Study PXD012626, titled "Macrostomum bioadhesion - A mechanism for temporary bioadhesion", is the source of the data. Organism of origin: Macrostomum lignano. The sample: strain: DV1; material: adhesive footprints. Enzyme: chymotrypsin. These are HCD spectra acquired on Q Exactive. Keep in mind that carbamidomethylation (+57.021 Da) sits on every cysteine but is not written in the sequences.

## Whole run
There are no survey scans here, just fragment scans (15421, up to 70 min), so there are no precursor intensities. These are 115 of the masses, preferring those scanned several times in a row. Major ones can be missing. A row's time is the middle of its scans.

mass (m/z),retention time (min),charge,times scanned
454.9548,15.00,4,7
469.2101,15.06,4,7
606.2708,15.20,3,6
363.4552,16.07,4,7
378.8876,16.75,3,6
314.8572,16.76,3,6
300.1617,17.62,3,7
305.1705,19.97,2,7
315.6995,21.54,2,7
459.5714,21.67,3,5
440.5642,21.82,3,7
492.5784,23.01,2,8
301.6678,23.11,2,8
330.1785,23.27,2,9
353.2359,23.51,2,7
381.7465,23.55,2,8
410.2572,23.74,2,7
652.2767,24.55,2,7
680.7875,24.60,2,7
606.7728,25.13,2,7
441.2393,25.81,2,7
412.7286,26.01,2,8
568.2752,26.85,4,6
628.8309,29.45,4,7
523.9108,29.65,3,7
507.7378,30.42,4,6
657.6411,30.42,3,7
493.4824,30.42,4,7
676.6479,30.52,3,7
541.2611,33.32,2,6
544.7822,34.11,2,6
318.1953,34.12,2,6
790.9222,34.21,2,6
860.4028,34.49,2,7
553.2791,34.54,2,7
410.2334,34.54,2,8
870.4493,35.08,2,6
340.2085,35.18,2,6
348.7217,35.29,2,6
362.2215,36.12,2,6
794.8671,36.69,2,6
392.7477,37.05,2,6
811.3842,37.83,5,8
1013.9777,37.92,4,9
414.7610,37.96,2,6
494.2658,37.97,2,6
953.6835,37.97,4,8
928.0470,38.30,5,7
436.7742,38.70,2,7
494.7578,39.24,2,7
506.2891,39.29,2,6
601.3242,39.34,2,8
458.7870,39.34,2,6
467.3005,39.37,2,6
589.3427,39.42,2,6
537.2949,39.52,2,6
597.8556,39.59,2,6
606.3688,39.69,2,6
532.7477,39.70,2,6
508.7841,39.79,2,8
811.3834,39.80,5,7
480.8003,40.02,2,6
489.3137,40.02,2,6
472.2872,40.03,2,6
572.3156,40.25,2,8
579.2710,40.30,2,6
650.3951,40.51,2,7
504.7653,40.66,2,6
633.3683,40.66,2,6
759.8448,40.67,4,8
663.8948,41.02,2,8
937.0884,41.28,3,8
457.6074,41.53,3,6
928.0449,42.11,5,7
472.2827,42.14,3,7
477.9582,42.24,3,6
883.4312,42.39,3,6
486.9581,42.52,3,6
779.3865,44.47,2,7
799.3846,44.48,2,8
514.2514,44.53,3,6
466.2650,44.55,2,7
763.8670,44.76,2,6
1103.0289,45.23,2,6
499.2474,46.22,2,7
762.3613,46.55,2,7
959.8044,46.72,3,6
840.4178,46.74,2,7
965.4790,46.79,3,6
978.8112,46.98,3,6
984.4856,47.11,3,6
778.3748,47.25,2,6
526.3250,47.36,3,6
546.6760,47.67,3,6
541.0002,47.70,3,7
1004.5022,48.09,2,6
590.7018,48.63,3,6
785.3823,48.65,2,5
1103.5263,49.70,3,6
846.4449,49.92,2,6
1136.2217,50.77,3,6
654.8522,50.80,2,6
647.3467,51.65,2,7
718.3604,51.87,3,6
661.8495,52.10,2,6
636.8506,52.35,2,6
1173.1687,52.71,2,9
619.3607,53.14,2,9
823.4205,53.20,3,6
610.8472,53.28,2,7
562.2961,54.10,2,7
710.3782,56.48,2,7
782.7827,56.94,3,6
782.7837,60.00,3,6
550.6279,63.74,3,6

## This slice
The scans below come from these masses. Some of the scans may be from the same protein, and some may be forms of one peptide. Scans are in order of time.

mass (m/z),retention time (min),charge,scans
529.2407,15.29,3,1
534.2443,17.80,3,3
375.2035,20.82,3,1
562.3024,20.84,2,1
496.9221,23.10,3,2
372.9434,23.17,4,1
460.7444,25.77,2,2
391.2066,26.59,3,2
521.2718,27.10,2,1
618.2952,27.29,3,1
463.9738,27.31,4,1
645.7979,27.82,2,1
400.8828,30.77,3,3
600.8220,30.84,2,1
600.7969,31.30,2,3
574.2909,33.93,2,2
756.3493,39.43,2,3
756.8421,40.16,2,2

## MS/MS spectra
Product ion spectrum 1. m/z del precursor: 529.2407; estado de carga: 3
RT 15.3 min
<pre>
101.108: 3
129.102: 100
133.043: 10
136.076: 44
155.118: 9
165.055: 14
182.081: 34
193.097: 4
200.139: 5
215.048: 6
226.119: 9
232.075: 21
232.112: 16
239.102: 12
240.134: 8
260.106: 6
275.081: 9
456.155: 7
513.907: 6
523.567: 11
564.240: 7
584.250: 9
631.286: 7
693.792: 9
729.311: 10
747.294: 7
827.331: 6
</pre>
Peaks accounted for: y1 (182.08), y2 (239.10), y4 (456.16), y5 (584.25), y7 (827.33), y10 2+ (564.24), y12 2+ (693.79), y13 2+ (729.31), b2 (200.14), b6 (631.29), a1 (101.11), p-NH3 3+ (523.57), int AC (232.08), int CV-CO (232.11), int CV (260.11), int CGG (275.08), imm. C(cam) (133.04), imm. Y (136.08)
Top candidate: KACVGDKDQKCGGY, 99%

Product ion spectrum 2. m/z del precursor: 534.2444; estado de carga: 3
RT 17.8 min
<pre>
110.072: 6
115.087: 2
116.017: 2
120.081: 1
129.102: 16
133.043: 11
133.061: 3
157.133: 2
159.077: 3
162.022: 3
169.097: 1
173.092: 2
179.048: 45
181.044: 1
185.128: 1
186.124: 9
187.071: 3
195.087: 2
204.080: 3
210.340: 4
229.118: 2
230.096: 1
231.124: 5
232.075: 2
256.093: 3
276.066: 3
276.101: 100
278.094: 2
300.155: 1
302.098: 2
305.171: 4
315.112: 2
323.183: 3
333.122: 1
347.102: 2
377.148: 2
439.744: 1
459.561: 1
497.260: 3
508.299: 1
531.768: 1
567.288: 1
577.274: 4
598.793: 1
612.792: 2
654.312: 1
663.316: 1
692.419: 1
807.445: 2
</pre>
Peaks accounted for: y1 (179.05), y2 (276.10), y3 (377.15), b2 (186.12), b3 (323.18), b5 (508.30), b7 (692.42), b8 (807.45), b9 2+ (439.74), b10 2+ (497.26), b11 2+ (577.27), b12 2+ (612.79), b13 2+ (663.32), b2-NH3 (169.10), b3-H2O (305.17), b13-H2O 2+ (654.31), int AL-CO (157.13), int DA-CO (159.08), int AT (173.09), int AL (185.13), int DA (187.07), int HG (195.09), int CA-CO (204.08), int LD (229.12), int CA (232.08), int DC (276.07), int ALD (300.16), int DAD (302.10), int CAT-H2O (315.11), int CAT (333.12), int ADC (347.10), imm. H (110.07), imm. C(cam) (133.04)
Top candidate: GKHGKALDADCATPC, 99%

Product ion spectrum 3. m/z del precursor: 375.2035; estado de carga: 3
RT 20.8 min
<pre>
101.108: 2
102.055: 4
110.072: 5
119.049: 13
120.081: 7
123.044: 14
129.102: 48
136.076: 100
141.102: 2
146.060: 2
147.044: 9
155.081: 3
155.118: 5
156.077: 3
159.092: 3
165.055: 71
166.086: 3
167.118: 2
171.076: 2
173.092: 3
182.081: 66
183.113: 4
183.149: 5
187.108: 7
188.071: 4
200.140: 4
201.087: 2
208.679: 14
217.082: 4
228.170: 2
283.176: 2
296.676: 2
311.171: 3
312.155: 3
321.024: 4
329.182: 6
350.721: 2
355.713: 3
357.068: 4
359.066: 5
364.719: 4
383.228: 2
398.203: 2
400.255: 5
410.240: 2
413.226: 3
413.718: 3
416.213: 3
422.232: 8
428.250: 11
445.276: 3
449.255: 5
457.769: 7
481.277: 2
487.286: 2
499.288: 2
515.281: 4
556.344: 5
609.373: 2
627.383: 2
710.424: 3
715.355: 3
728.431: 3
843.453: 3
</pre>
Peaks accounted for: y1 (182.08), b2 (200.14), b3 (329.18), b4 (428.25), b5 (556.34), b6 (627.38), b7 (728.43), b7 2+ (364.72), b8 (843.45), b8 2+ (422.23), b2-NH3 (183.11), b3-H2O (311.17), b3-NH3 (312.16), b4-H2O (410.24), b6-H2O (609.37), b7-H2O (710.42), b7-H2O 2+ (355.71), b8-H2O 2+ (413.23), b8-NH3 2+ (413.72), a1 (101.11), a4 (400.26), int AT-H2O (155.08), int AT (173.09), int AE (201.09), int TD (217.08), int VK (228.17), int KATD (416.21), imm. E (102.06), imm. Y (136.08)
Top candidate: KAEVKATDVY, 99%

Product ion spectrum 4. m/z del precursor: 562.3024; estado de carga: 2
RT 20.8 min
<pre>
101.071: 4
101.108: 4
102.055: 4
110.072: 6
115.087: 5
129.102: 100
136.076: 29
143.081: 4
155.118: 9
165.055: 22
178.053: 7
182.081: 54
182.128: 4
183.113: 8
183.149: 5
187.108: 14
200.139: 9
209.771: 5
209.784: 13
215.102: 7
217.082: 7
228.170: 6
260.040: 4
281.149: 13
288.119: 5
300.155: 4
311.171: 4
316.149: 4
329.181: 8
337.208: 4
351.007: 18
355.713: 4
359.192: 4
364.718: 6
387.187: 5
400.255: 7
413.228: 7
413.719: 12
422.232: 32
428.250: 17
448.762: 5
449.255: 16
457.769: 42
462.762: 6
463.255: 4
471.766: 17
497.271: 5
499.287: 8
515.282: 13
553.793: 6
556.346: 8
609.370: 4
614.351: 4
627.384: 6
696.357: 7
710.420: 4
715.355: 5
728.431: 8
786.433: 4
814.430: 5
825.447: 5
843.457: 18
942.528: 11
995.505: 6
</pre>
Same neutral mass as scan 3, at another charge and at about the same time. The peaks in common include that scan's b4, b5, b6, b7, b7 2+, b8, b8 2+ and y1.
Peaks accounted for: y1 (182.08), y2 (281.15), y6 (696.36), y9 (995.51), b2 (200.14), b3 (329.18), b4 (428.25), b5 (556.35), b6 (627.38), b7 (728.43), b7 2+ (364.72), b8 (843.46), b8 2+ (422.23), b9 (942.53), b9 2+ (471.77), b2-H2O (182.13), b2-NH3 (183.11), b3-H2O (311.17), b6-H2O (609.37), b7-H2O (710.42), b7-H2O 2+ (355.71), b8-H2O (825.45), b8-H2O 2+ (413.23), b8-NH3 2+ (413.72), b9-H2O 2+ (462.76), b9-NH3 2+ (463.26), a1 (101.11), a4 (400.26), p-NH3 2+ (553.79), int DV-CO (187.11), int DV (215.10), int TD (217.08), int VK (228.17), int ATD (288.12), int AEV (300.16), int TDV (316.15), int ATDV (387.19), imm. E (102.06), imm. Y (136.08)
Top candidate: KAEVKATDVY, 99%

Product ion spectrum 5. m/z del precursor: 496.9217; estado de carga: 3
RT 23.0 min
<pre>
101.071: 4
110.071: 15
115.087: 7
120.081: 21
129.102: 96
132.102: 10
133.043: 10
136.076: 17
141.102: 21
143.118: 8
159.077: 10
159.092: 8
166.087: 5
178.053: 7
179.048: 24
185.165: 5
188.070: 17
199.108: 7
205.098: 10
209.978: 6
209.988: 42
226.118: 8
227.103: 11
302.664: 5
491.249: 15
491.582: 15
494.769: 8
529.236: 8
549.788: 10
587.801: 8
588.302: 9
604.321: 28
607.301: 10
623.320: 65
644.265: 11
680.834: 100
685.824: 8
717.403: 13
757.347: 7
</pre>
Peaks accounted for: y1 (166.09), y5 (604.32), y5 2+ (302.66), y6 (717.40), y8 2+ (494.77), y10 2+ (587.80), y11 2+ (623.32), y12 2+ (680.83), y2-H2O (205.10), b2-H2O (226.12), b2-NH3 (227.10), p-NH3 3+ (491.25), imm. Q (101.07), imm. F (120.08), p-NH3 3+ M+1 (491.58), y10 2+ M+1 (588.30)
Top candidate: KDAGERDLPQRGF, 99%

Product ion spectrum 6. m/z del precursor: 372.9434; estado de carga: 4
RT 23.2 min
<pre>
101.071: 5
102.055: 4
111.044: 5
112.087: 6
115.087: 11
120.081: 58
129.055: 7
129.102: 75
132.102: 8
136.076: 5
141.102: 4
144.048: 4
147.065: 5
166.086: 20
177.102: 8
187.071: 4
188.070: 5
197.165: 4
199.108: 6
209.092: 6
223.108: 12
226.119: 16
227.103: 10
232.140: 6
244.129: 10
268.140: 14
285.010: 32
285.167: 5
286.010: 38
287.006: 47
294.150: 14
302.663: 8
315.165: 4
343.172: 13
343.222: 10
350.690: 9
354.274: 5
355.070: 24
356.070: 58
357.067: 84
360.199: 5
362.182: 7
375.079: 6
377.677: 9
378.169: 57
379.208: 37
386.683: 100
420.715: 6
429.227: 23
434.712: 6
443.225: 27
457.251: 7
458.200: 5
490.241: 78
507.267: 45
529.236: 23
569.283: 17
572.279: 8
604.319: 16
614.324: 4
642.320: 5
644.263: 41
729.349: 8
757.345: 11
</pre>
The same neutral mass as scan 5, in a different charge state and at about the same time. The peaks in common include scan 5's y1, y5 and y5 2+.
Peaks accounted for: y1 (166.09), y2 (223.11), y3 (379.21), y4 (507.27), y5 (604.32), y5 2+ (302.66), b2 (244.13), b3 (315.17), b7 2+ (386.68), b8 2+ (443.23), y3-NH3 (362.18), y4-NH3 (490.24), y5-NH3 2+ (294.15), y6-NH3 2+ (350.69), b2-H2O (226.12), b2-NH3 (227.10), b7-H2O 2+ (377.68), b7-NH3 2+ (378.17), b8-NH3 2+ (434.71), int DA (187.07), int QR (285.17), int GER (343.17), int GERD (458.20), imm. Q (101.07), imm. E (102.06), imm. R-NH3 (112.09), imm. F (120.08)
Top candidate: KDAGERDLPQRGF, 99%

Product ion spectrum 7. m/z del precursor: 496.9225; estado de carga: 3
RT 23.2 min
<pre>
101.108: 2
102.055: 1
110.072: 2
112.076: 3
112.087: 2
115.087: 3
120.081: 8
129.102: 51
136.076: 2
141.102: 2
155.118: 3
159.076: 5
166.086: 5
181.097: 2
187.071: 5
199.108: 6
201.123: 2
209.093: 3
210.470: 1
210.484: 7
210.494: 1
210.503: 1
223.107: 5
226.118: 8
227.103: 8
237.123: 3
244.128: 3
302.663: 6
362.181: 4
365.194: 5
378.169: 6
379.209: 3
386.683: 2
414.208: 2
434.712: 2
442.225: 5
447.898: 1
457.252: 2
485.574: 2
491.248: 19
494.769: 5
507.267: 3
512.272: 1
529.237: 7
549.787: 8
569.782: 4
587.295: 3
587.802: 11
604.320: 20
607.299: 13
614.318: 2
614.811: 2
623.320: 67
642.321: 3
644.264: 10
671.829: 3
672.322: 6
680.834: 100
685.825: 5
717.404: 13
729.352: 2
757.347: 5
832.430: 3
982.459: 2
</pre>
Same neutral mass as scan 6, at another charge and at about the same time. Shared peaks include that scan's b2, b7 2+, y1, y2, y3, y4, y5 and y5 2+.
Peaks accounted for: y1 (166.09), y2 (223.11), y3 (379.21), y4 (507.27), y5 (604.32), y5 2+ (302.66), y6 (717.40), y7 (832.43), y8 2+ (494.77), y10 2+ (587.80), y11 2+ (623.32), y12 2+ (680.83), b2 (244.13), b7 2+ (386.68), y3-NH3 (362.18), y5-NH3 (587.30), y11-H2O 2+ (614.32), y11-NH3 2+ (614.81), y12-H2O 2+ (671.83), y12-NH3 2+ (672.32), b2-H2O (226.12), b2-NH3 (227.10), b7-NH3 2+ (378.17), b8-NH3 2+ (434.71), a1 (101.11), p-NH3 3+ (491.25), int DA-CO (159.08), int DA (187.07), int AGER (414.21), imm. E (102.06), imm. R-NH3 (112.09), imm. F (120.08)
Top candidate: KDAGERDLPQRGF, 99%

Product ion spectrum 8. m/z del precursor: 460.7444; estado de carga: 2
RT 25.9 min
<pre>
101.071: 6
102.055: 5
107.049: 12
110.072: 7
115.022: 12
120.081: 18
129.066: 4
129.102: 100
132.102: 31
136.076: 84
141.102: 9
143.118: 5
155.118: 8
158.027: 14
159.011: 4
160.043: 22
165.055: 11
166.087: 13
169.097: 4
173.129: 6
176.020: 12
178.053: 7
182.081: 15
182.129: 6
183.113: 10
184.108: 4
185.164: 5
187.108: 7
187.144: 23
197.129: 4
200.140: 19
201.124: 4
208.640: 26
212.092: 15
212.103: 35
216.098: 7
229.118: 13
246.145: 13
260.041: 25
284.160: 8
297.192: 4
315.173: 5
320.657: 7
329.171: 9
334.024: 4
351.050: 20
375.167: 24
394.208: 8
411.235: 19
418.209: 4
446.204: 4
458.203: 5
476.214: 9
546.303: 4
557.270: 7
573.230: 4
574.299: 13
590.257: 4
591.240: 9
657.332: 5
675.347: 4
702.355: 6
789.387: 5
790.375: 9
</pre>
Peaks accounted for: y1 (132.10), y2 (246.15), b2 (200.14), b3 (297.19), b4 (411.24), b5 (574.30), b6 (675.35), b7 (789.39), y2-NH3 (229.12), b2-H2O (182.13), b2-NH3 (183.11), b4-NH3 (394.21), b5-NH3 (557.27), b6-H2O (657.33), b6-H2O 2+ (329.17), a5 (546.30), int PNY (375.17), int APNY (446.20), int PNYT (476.21), int PNYTN (590.26), imm. Y (136.08)
Top candidate: KAPNYTNL, 99%

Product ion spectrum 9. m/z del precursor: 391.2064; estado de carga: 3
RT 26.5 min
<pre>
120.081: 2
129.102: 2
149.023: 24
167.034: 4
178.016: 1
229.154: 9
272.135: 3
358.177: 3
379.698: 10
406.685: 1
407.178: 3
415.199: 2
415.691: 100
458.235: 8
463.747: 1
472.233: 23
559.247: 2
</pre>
Peaks accounted for: y2 (229.15), b2 (272.14), b5 (559.25), b6 2+ (358.18), b7 2+ (415.69), b8 2+ (472.23), b7-H2O 2+ (406.69), b7-NH3 2+ (407.18)
Top candidate: RDTGERDLPL, 99%

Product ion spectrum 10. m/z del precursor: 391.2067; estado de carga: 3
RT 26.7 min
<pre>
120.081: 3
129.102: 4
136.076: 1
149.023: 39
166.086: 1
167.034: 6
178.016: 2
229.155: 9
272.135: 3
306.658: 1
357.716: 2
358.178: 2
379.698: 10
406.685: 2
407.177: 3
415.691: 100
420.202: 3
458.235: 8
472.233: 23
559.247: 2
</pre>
Same precursor as scan 9 and at about the same time. Shared peaks include that scan's b2, b5, b6 2+, b7 2+, b8 2+ and y2.
Peaks accounted for: y2 (229.16), b2 (272.14), b5 (559.25), b6 2+ (358.18), b7 2+ (415.69), b8 2+ (472.23), b7-H2O 2+ (406.69), b7-NH3 2+ (407.18)
Top candidate: RDTGERDLPL, 99%

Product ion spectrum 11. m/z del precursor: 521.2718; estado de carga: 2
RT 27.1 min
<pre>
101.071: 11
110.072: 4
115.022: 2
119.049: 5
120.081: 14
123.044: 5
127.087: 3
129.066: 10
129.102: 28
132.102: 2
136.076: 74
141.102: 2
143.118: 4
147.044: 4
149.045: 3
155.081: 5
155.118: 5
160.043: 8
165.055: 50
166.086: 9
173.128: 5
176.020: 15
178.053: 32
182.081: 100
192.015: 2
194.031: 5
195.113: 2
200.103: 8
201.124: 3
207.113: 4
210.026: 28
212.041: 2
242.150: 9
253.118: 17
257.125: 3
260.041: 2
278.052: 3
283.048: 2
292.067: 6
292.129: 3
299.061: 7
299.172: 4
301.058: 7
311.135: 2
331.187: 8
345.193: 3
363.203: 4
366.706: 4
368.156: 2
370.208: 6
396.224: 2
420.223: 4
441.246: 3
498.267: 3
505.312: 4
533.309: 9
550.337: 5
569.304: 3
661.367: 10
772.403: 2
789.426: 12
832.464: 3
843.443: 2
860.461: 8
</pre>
Peaks accounted for: y1 (182.08), y2 (253.12), b3 (363.20), b4 (420.22), b5 (533.31), b6 (661.37), b6 2+ (331.19), b7 2+ (366.71), b8 (789.43), b9 (860.46), y3-H2O (292.13), b3-H2O (345.19), b8-NH3 (772.40), b9-NH3 (843.44), a5 (505.31), a9 (832.46), int AG (129.07), int QA (200.10), int LQ (242.15), int QAG (257.13), int GLQ (299.17), int AGLQ (370.21), imm. Q (101.07), imm. Y (136.08)
Top candidate: KYAGLQAGAY, 98%

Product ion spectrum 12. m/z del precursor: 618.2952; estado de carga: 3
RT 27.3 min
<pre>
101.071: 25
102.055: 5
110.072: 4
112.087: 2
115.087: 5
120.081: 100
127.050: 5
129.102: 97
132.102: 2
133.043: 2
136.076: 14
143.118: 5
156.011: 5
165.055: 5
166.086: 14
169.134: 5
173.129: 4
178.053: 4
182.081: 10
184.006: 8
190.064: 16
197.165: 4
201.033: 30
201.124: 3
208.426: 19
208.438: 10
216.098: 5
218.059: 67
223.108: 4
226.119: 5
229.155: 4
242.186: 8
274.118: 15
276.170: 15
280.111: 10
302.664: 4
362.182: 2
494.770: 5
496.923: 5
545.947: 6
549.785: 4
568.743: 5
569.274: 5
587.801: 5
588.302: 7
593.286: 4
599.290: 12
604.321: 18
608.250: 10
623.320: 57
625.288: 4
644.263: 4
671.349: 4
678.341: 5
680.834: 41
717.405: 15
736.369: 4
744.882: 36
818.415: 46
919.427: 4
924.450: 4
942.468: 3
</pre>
Relative to scan 7, this peptide measures about 364.12 Da heavier. Recurring here: that scan's y2, y5, y5 2+, y6, y8 2+, y10 2+, y11 2+ and y12 2+. Moved by the same mass, divided by the ion's charge: scan 7's b2 to 608.25 (b5 here), b7 2+ to 568.74 (b10 2+ here).
Peaks accounted for: y1 (166.09), y2 (223.11), y5 (604.32), y5 2+ (302.66), y6 (717.41), y8 2+ (494.77), y10 2+ (587.80), y11 2+ (623.32), y12 2+ (680.83), y13 2+ (744.88), y13 3+ (496.92), y14 2+ (818.42), y14 3+ (545.95), y15 3+ (599.29), b2 (218.06), b5 (608.25), b10 2+ (568.74), b11 2+ (625.29), y3-NH3 (362.18), y13-NH3 2+ (736.37), a2 (190.06), int PQ (226.12), int FK (276.17), imm. Q (101.07), imm. E (102.06), imm. R-NH3 (112.09), imm. F (120.08), imm. C(cam) (133.04), y10 2+ M+1 (588.30)
Top candidate: GCFKDAGERDLPQRGF, 99%

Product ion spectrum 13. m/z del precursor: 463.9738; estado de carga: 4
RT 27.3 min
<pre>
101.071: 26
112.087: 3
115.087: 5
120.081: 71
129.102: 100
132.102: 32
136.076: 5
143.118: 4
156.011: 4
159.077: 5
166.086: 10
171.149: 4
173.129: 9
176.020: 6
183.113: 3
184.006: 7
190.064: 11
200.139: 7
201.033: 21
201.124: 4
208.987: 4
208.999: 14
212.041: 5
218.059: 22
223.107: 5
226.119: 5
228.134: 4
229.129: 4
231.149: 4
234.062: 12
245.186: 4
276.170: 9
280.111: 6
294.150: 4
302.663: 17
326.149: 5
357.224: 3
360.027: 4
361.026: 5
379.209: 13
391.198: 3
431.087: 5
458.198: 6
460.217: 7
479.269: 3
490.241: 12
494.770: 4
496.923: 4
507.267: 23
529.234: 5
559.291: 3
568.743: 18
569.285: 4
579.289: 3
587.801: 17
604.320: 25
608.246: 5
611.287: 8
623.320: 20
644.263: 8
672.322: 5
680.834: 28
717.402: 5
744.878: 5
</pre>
The same neutral mass as scan 12, in a different charge state and at about the same time. The peaks in common include scan 12's y5 2+, y6, y8 2+, y10 2+, y11 2+, y12 2+, y13 2+ and y13 3+.
Peaks accounted for: y1 (166.09), y2 (223.11), y3 (379.21), y4 (507.27), y5 (604.32), y5 2+ (302.66), y6 (717.40), y8 2+ (494.77), y9 2+ (559.29), y10 2+ (587.80), y11 2+ (623.32), y12 2+ (680.83), y13 2+ (744.88), y13 3+ (496.92), b2 (218.06), b5 (608.25), b10 2+ (568.74), y4-NH3 (490.24), y5-NH3 2+ (294.15), y10-NH3 2+ (579.29), y12-NH3 2+ (672.32), a2 (190.06), int PQ (226.12), int FK (276.17), int FKD (391.20), int GERD (458.20), imm. Q (101.07), imm. R-NH3 (112.09), imm. F (120.08)
Top candidate: GCFKDAGERDLPQRGF, 99%

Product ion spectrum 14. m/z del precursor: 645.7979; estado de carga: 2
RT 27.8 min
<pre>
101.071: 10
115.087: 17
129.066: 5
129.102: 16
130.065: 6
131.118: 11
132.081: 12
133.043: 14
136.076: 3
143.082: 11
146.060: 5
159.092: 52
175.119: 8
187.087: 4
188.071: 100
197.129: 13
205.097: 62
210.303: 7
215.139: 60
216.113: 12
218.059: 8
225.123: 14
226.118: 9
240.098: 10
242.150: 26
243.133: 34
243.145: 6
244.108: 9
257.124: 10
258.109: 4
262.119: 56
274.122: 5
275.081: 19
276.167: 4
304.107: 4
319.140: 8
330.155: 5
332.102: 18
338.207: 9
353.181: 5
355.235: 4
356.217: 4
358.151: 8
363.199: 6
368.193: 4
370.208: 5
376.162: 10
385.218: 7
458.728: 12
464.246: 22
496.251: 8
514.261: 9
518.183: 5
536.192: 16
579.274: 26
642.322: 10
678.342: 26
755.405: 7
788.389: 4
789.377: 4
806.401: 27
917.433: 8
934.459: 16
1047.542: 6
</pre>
Peaks accounted for: y1 (205.10), y2 (262.12), y3 (319.14), y4 (376.16), y5 (536.19), b2 (143.08), b3 (257.12), b4 (385.22), b5 (514.26), b6 (642.32), b7 (755.41), y1-H2O (187.09), y2-H2O (244.11), y4-H2O (358.15), b3-NH3 (240.10), b4-NH3 (368.19), b5-H2O (496.25), a2 (115.09), int CGG (275.08), int CGGG (332.10), imm. Q (101.07), imm. C(cam) (133.04), imm. W (159.09)
Top candidate: AANKEQICGGGW, 99%

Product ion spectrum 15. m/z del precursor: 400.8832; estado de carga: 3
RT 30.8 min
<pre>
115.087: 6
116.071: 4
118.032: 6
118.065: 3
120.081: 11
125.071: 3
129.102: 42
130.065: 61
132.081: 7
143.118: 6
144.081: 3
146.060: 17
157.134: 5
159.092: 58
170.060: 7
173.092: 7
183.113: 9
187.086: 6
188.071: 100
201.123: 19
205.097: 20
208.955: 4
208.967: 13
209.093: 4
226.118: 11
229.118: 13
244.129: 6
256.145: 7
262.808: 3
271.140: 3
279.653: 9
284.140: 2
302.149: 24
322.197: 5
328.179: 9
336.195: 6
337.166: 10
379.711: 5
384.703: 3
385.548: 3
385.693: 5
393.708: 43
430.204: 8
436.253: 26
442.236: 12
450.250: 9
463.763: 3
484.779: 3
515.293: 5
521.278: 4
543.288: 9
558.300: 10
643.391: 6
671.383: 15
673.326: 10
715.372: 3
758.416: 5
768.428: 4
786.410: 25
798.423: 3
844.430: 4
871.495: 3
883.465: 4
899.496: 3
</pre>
Peaks accounted for: y1 (205.10), y2 (302.15), y7 (844.43), b2 (229.12), b6 (671.38), b6 2+ (336.20), b7 (786.41), b7 2+ (393.71), b8 (899.50), b8 2+ (450.25), y1-H2O (187.09), y2-H2O (284.14), y6-NH3 2+ (385.69), b7-H2O 2+ (384.70), a2 (201.12), a6 (643.39), a7 (758.42), a8 (871.50), int GTRD (430.20), imm. W (159.09)
Top candidate: IDKGTRDLPW, 99%

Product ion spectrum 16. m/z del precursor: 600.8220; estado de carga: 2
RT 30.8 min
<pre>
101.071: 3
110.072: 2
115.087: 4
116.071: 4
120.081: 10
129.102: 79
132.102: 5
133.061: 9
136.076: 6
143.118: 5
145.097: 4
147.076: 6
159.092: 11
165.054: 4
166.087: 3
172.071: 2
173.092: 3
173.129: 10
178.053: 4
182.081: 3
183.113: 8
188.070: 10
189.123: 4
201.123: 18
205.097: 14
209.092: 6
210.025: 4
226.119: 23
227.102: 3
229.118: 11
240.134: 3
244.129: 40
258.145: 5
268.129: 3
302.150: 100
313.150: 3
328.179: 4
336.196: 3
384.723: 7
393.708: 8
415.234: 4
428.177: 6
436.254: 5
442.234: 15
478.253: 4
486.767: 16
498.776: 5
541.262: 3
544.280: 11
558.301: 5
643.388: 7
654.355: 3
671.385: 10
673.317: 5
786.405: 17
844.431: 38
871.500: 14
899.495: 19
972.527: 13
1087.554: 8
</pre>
Same neutral mass as scan 15, in a different charge state and at about the same time. The peaks in common include that scan's b6, b6 2+, b7, b7 2+, b8, y1, y2 and y7.
Peaks accounted for: y1 (205.10), y2 (302.15), y3 (415.23), y7 (844.43), y8 (972.53), y8 2+ (486.77), y9 (1087.55), y9 2+ (544.28), b2 (229.12), b5 2+ (258.15), b6 (671.39), b6 2+ (336.20), b7 (786.41), b7 2+ (393.71), b8 (899.50), b9 2+ (498.78), y8-NH3 2+ (478.25), b6-NH3 (654.36), a2 (201.12), a6 (643.39), a8 (871.50), int DK (244.13), imm. W (159.09)
Top candidate: IDKGTRDLPW, 99%

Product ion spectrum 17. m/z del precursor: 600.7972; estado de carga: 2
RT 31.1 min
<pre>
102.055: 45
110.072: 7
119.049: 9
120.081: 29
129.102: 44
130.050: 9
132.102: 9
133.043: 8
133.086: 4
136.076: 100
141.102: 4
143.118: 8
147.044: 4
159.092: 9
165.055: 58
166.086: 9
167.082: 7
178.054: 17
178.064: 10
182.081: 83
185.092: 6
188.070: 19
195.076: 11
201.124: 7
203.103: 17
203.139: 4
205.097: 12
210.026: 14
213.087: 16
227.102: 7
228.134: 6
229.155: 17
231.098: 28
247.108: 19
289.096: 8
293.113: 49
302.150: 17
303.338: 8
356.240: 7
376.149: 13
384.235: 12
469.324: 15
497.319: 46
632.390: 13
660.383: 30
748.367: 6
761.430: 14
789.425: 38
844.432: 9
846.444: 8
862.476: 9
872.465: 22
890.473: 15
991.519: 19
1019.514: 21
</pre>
Peaks accounted for: y1 (182.08), b3 (384.24), b4 (497.32), b5 (660.38), b6 (789.43), b7 (890.47), b8 (1019.51), y2-H2O (293.11), b7-H2O (872.47), a3 (356.24), a4 (469.32), a5 (632.39), a6 (761.43), a7 (862.48), a8 (991.52), int ET-CO (203.10), int ET-H2O (213.09), int NL (228.13), int ET (231.10), imm. E (102.06), imm. Y (136.08)
Top candidate: RNLIYETEY, 99%

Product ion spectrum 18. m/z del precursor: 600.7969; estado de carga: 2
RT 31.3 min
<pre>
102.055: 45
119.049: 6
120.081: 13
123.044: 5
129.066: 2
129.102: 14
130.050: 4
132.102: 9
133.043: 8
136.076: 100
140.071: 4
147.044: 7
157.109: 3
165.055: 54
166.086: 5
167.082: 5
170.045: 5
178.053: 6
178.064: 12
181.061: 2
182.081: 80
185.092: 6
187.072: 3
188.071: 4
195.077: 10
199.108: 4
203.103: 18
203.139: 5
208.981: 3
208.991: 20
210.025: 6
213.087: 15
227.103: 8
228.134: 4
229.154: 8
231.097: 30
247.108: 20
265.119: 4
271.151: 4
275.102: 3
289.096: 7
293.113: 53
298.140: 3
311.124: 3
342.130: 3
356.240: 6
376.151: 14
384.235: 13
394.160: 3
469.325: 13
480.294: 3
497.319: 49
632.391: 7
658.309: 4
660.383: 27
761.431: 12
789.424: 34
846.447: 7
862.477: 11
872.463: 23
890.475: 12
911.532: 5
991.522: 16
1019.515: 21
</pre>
Same precursor as scan 17 and at about the same time. The peaks in common include scan 17's b3, b4, b5, b6, b7, b8 and y1.
Peaks accounted for: y1 (182.08), y2 (311.12), b2 (271.15), b3 (384.24), b4 (497.32), b5 (660.38), b6 (789.42), b7 (890.48), b8 (1019.52), y2-H2O (293.11), y3-H2O (394.16), b4-NH3 (480.29), b7-H2O (872.46), a3 (356.24), a4 (469.33), a5 (632.39), a6 (761.43), a7 (862.48), a8 (991.52), int ET-CO (203.10), int ET-H2O (213.09), int NL (228.13), int ET (231.10), imm. E (102.06), imm. Y (136.08)
Top candidate: RNLIYETEY, 99%

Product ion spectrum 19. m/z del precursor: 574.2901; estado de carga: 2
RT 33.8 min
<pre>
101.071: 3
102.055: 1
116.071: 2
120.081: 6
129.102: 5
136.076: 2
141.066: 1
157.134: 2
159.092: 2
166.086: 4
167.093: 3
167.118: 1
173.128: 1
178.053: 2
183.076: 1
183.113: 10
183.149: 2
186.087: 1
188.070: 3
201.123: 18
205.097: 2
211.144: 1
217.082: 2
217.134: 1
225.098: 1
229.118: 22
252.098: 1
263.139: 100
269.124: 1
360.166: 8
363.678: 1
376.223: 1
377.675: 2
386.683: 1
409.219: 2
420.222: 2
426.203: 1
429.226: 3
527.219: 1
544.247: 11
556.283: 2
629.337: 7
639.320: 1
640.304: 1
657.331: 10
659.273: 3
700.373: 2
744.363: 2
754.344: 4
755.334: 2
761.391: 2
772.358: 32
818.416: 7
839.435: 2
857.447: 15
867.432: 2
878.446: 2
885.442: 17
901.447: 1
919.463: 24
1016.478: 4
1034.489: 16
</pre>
Peaks accounted for: y1 (166.09), y2 (263.14), y3 (376.22), y6 (761.39), y7 (818.42), y8 (919.46), y9 (1034.49), b2 (229.12), b6 (657.33), b7 (772.36), b7 2+ (386.68), b8 (885.44), y5-H2O (629.34), y6-NH3 (744.36), y8-H2O (901.45), y9-H2O (1016.48), b6-H2O (639.32), b6-NH3 (640.30), b7-H2O (754.34), b7-NH3 (755.33), b7-H2O 2+ (377.68), b8-H2O (867.43), a2 (201.12), a8 (857.45), int LP-CO (183.15), int LP (211.14), int DT (217.08), imm. F (120.08)
Top candidate: IDTGNRDLPF, 99%

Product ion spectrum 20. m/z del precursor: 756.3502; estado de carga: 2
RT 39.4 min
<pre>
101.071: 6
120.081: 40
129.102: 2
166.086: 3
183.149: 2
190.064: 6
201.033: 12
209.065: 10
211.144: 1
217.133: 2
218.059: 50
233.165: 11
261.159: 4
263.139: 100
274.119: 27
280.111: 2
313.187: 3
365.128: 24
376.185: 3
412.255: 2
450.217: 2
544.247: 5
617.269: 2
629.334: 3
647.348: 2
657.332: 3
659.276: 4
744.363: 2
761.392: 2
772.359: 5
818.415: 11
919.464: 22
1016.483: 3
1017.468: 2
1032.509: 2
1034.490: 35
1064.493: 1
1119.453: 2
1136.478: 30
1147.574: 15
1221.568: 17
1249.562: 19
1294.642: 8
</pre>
Compared with scan 19, this peptide measures about 364.12 Da heavier. Recurring here: scan 19's y1, y2, y6, y7, y8 and y9. Shifted by that mass: that scan's b7 to 1136.48 (b10 here), b8 to 1249.56 (b11 here).
Peaks accounted for: y1 (166.09), y2 (263.14), y5 (647.35), y6 (761.39), y7 (818.42), y8 (919.46), y9 (1034.49), y10 (1147.57), y11 (1294.64), b2 (218.06), b3 (365.13), b10 (1136.48), b11 (1249.56), y5-H2O (629.33), y6-NH3 (744.36), y9-H2O (1016.48), y9-NH3 (1017.47), b10-NH3 (1119.45), a2 (190.06), a11 (1221.57), int LP-CO (183.15), int LP (211.14), int FI-CO (233.17), int FI (261.16), int FID (376.19), imm. F (120.08)
Top candidate: GCFIDTGNRDLPF, 99%

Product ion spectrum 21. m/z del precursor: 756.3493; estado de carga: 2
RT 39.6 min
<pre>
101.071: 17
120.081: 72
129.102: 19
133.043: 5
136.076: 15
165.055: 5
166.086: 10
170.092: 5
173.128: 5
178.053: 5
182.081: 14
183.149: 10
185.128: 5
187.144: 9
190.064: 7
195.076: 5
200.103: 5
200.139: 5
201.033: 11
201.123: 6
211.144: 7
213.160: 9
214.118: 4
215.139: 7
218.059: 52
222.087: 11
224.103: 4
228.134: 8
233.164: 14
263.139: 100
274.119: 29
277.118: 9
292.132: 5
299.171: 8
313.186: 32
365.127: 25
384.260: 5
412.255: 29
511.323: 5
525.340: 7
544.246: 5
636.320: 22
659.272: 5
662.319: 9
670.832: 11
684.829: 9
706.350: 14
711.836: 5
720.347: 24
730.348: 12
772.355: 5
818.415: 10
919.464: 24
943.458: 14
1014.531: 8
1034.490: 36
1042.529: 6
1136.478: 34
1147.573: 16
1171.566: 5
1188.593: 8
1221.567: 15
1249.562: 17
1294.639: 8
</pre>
Same precursor as scan 20 and at about the same time. Shared peaks include that scan's b11, y1, y2, y7, y8, y9, y10 and y11.
Peaks accounted for: y1 (166.09), y2 (263.14), y7 (818.42), y8 (919.46), y9 (1034.49), y10 (1147.57), y11 (1294.64), b2 (218.06), b3 (365.13), b10 (1136.48), b11 (1249.56), a2 (190.06), a11 (1221.57), int LP-CO (183.15), int LP (211.14), imm. F (120.08), imm. C(cam) (133.04)
Top candidate: GCFIDTGNRDLPF, 99%

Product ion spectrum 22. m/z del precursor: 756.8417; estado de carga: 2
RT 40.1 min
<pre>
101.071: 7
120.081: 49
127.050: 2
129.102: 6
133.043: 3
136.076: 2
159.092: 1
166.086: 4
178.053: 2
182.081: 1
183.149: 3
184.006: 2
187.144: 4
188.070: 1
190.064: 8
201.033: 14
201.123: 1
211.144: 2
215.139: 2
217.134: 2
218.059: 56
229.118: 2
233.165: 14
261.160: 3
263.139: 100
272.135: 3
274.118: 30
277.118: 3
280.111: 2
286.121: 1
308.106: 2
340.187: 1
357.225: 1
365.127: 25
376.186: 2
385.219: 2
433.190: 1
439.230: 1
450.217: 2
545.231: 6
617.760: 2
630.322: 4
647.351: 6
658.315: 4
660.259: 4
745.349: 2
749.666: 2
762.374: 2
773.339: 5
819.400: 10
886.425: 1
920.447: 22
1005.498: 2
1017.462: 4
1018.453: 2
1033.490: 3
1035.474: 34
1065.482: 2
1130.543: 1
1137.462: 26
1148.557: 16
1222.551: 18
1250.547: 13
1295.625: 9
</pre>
Peaks accounted for: y1 (166.09), y2 (263.14), y5 (647.35), y6 (762.37), y7 (819.40), y8 (920.45), y9 (1035.47), y10 (1148.56), y11 (1295.63), b2 (218.06), b3 (365.13), b10 (1137.46), b11 (1250.55), y5-NH3 (630.32), y6-NH3 (745.35), y9-H2O (1017.46), y9-NH3 (1018.45), y10-H2O (1130.54), a2 (190.06), a11 (1222.55), int LP-CO (183.15), int ID-CO (201.12), int LP (211.14), int ID (229.12), int FI-CO (233.17), int FI (261.16), int DR (272.14), int CF-CO (280.11), int CF (308.11), int FID (376.19), int RDL (385.22), imm. F (120.08), imm. C(cam) (133.04)
Top candidate: GCFIDTGDRDLPF, 99%

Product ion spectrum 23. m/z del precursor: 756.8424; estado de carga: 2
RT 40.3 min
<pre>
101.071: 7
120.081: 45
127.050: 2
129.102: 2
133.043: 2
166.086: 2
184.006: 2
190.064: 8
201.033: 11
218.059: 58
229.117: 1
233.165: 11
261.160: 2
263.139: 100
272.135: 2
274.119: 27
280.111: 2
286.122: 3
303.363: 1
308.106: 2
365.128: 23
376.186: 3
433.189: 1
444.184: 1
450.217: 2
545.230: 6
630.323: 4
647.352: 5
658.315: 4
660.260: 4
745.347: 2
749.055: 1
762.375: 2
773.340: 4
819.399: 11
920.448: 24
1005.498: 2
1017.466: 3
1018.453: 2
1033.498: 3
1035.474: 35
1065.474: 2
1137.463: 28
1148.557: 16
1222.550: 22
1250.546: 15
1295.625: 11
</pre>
The same precursor as scan 22 and at about the same time. Shared peaks include scan 22's y2, y5, y6, y7, y8, y9, y10 and y11.
Peaks accounted for: y1 (166.09), y2 (263.14), y5 (647.35), y6 (762.38), y7 (819.40), y8 (920.45), y9 (1035.47), y10 (1148.56), y11 (1295.63), b2 (218.06), b3 (365.13), b10 (1137.46), b11 (1250.55), y5-NH3 (630.32), y6-NH3 (745.35), y9-H2O (1017.47), y9-NH3 (1018.45), a2 (190.06), a11 (1222.55), int ID (229.12), int FI-CO (233.17), int FI (261.16), int DR (272.14), int CF-CO (280.11), int CF (308.11), int FID (376.19), int GDRD (444.18), imm. F (120.08), imm. C(cam) (133.04)
Top candidate: GCFIDTGDRDLPF, 99%

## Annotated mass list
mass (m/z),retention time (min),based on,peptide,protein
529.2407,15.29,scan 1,KACVGDKDQKCGGY,WSC domain-containing protein (A0A267G580)
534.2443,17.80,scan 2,GKHGKALDADCATPC,WSC domain-containing protein (A0A267G580)
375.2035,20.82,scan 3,KAEVKATDVY,WSC domain-containing protein (A0A267G580)
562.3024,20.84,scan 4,KAEVKATDVY,WSC domain-containing protein (A0A267G580)
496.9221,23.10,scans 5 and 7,KDAGERDLPQRGF,WSC domain-containing protein (A0A267G580)
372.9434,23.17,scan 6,KDAGERDLPQRGF,WSC domain-containing protein (A0A267G580)
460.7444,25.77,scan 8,KAPNYTNL,a variant or close relative of WSC domain-containing protein (A0A267G580)
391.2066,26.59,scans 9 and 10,RDTGERDLPL,WSC domain-containing protein (A0A267G580)
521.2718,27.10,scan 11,KYAGLQAGAY,WSC domain-containing protein (A0A267G580)
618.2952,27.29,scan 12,GCFKDAGERDLPQRGF,WSC domain-containing protein (A0A267G580)
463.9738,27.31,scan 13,GCFKDAGERDLPQRGF,WSC domain-containing protein (A0A267G580)
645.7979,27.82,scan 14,AANKEQICGGGW,WSC domain-containing protein (A0A267G580)
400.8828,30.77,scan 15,IDKGTRDLPW,WSC domain-containing protein (A0A267G580)
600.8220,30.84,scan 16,IDKGTRDLPW,WSC domain-containing protein (A0A267G580)
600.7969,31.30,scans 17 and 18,RNLIYETEY,WSC domain-containing protein (A0A267G580)
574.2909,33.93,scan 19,IDTGNRDLPF,a variant or close relative of WSC domain-containing protein (A0A267G580)
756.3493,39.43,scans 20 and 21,GCFIDTGNRDLPF,a variant or close relative of WSC domain-containing protein (A0A267G580)
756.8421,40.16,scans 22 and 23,GCFIDTGDRDLPF,WSC domain-containing protein (A0A267G580)

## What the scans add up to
- Scans 1, 2, 3, 4, 5, 6, 7, 8, 9, 10, 11, 12, 13, 14, 15, 16, 17, 18, 19, 20, 21, 22 and 23: 14 peptides of WSC domain-containing protein (BOX15_Mlig032065g1, A0A267G580) or of its close relatives.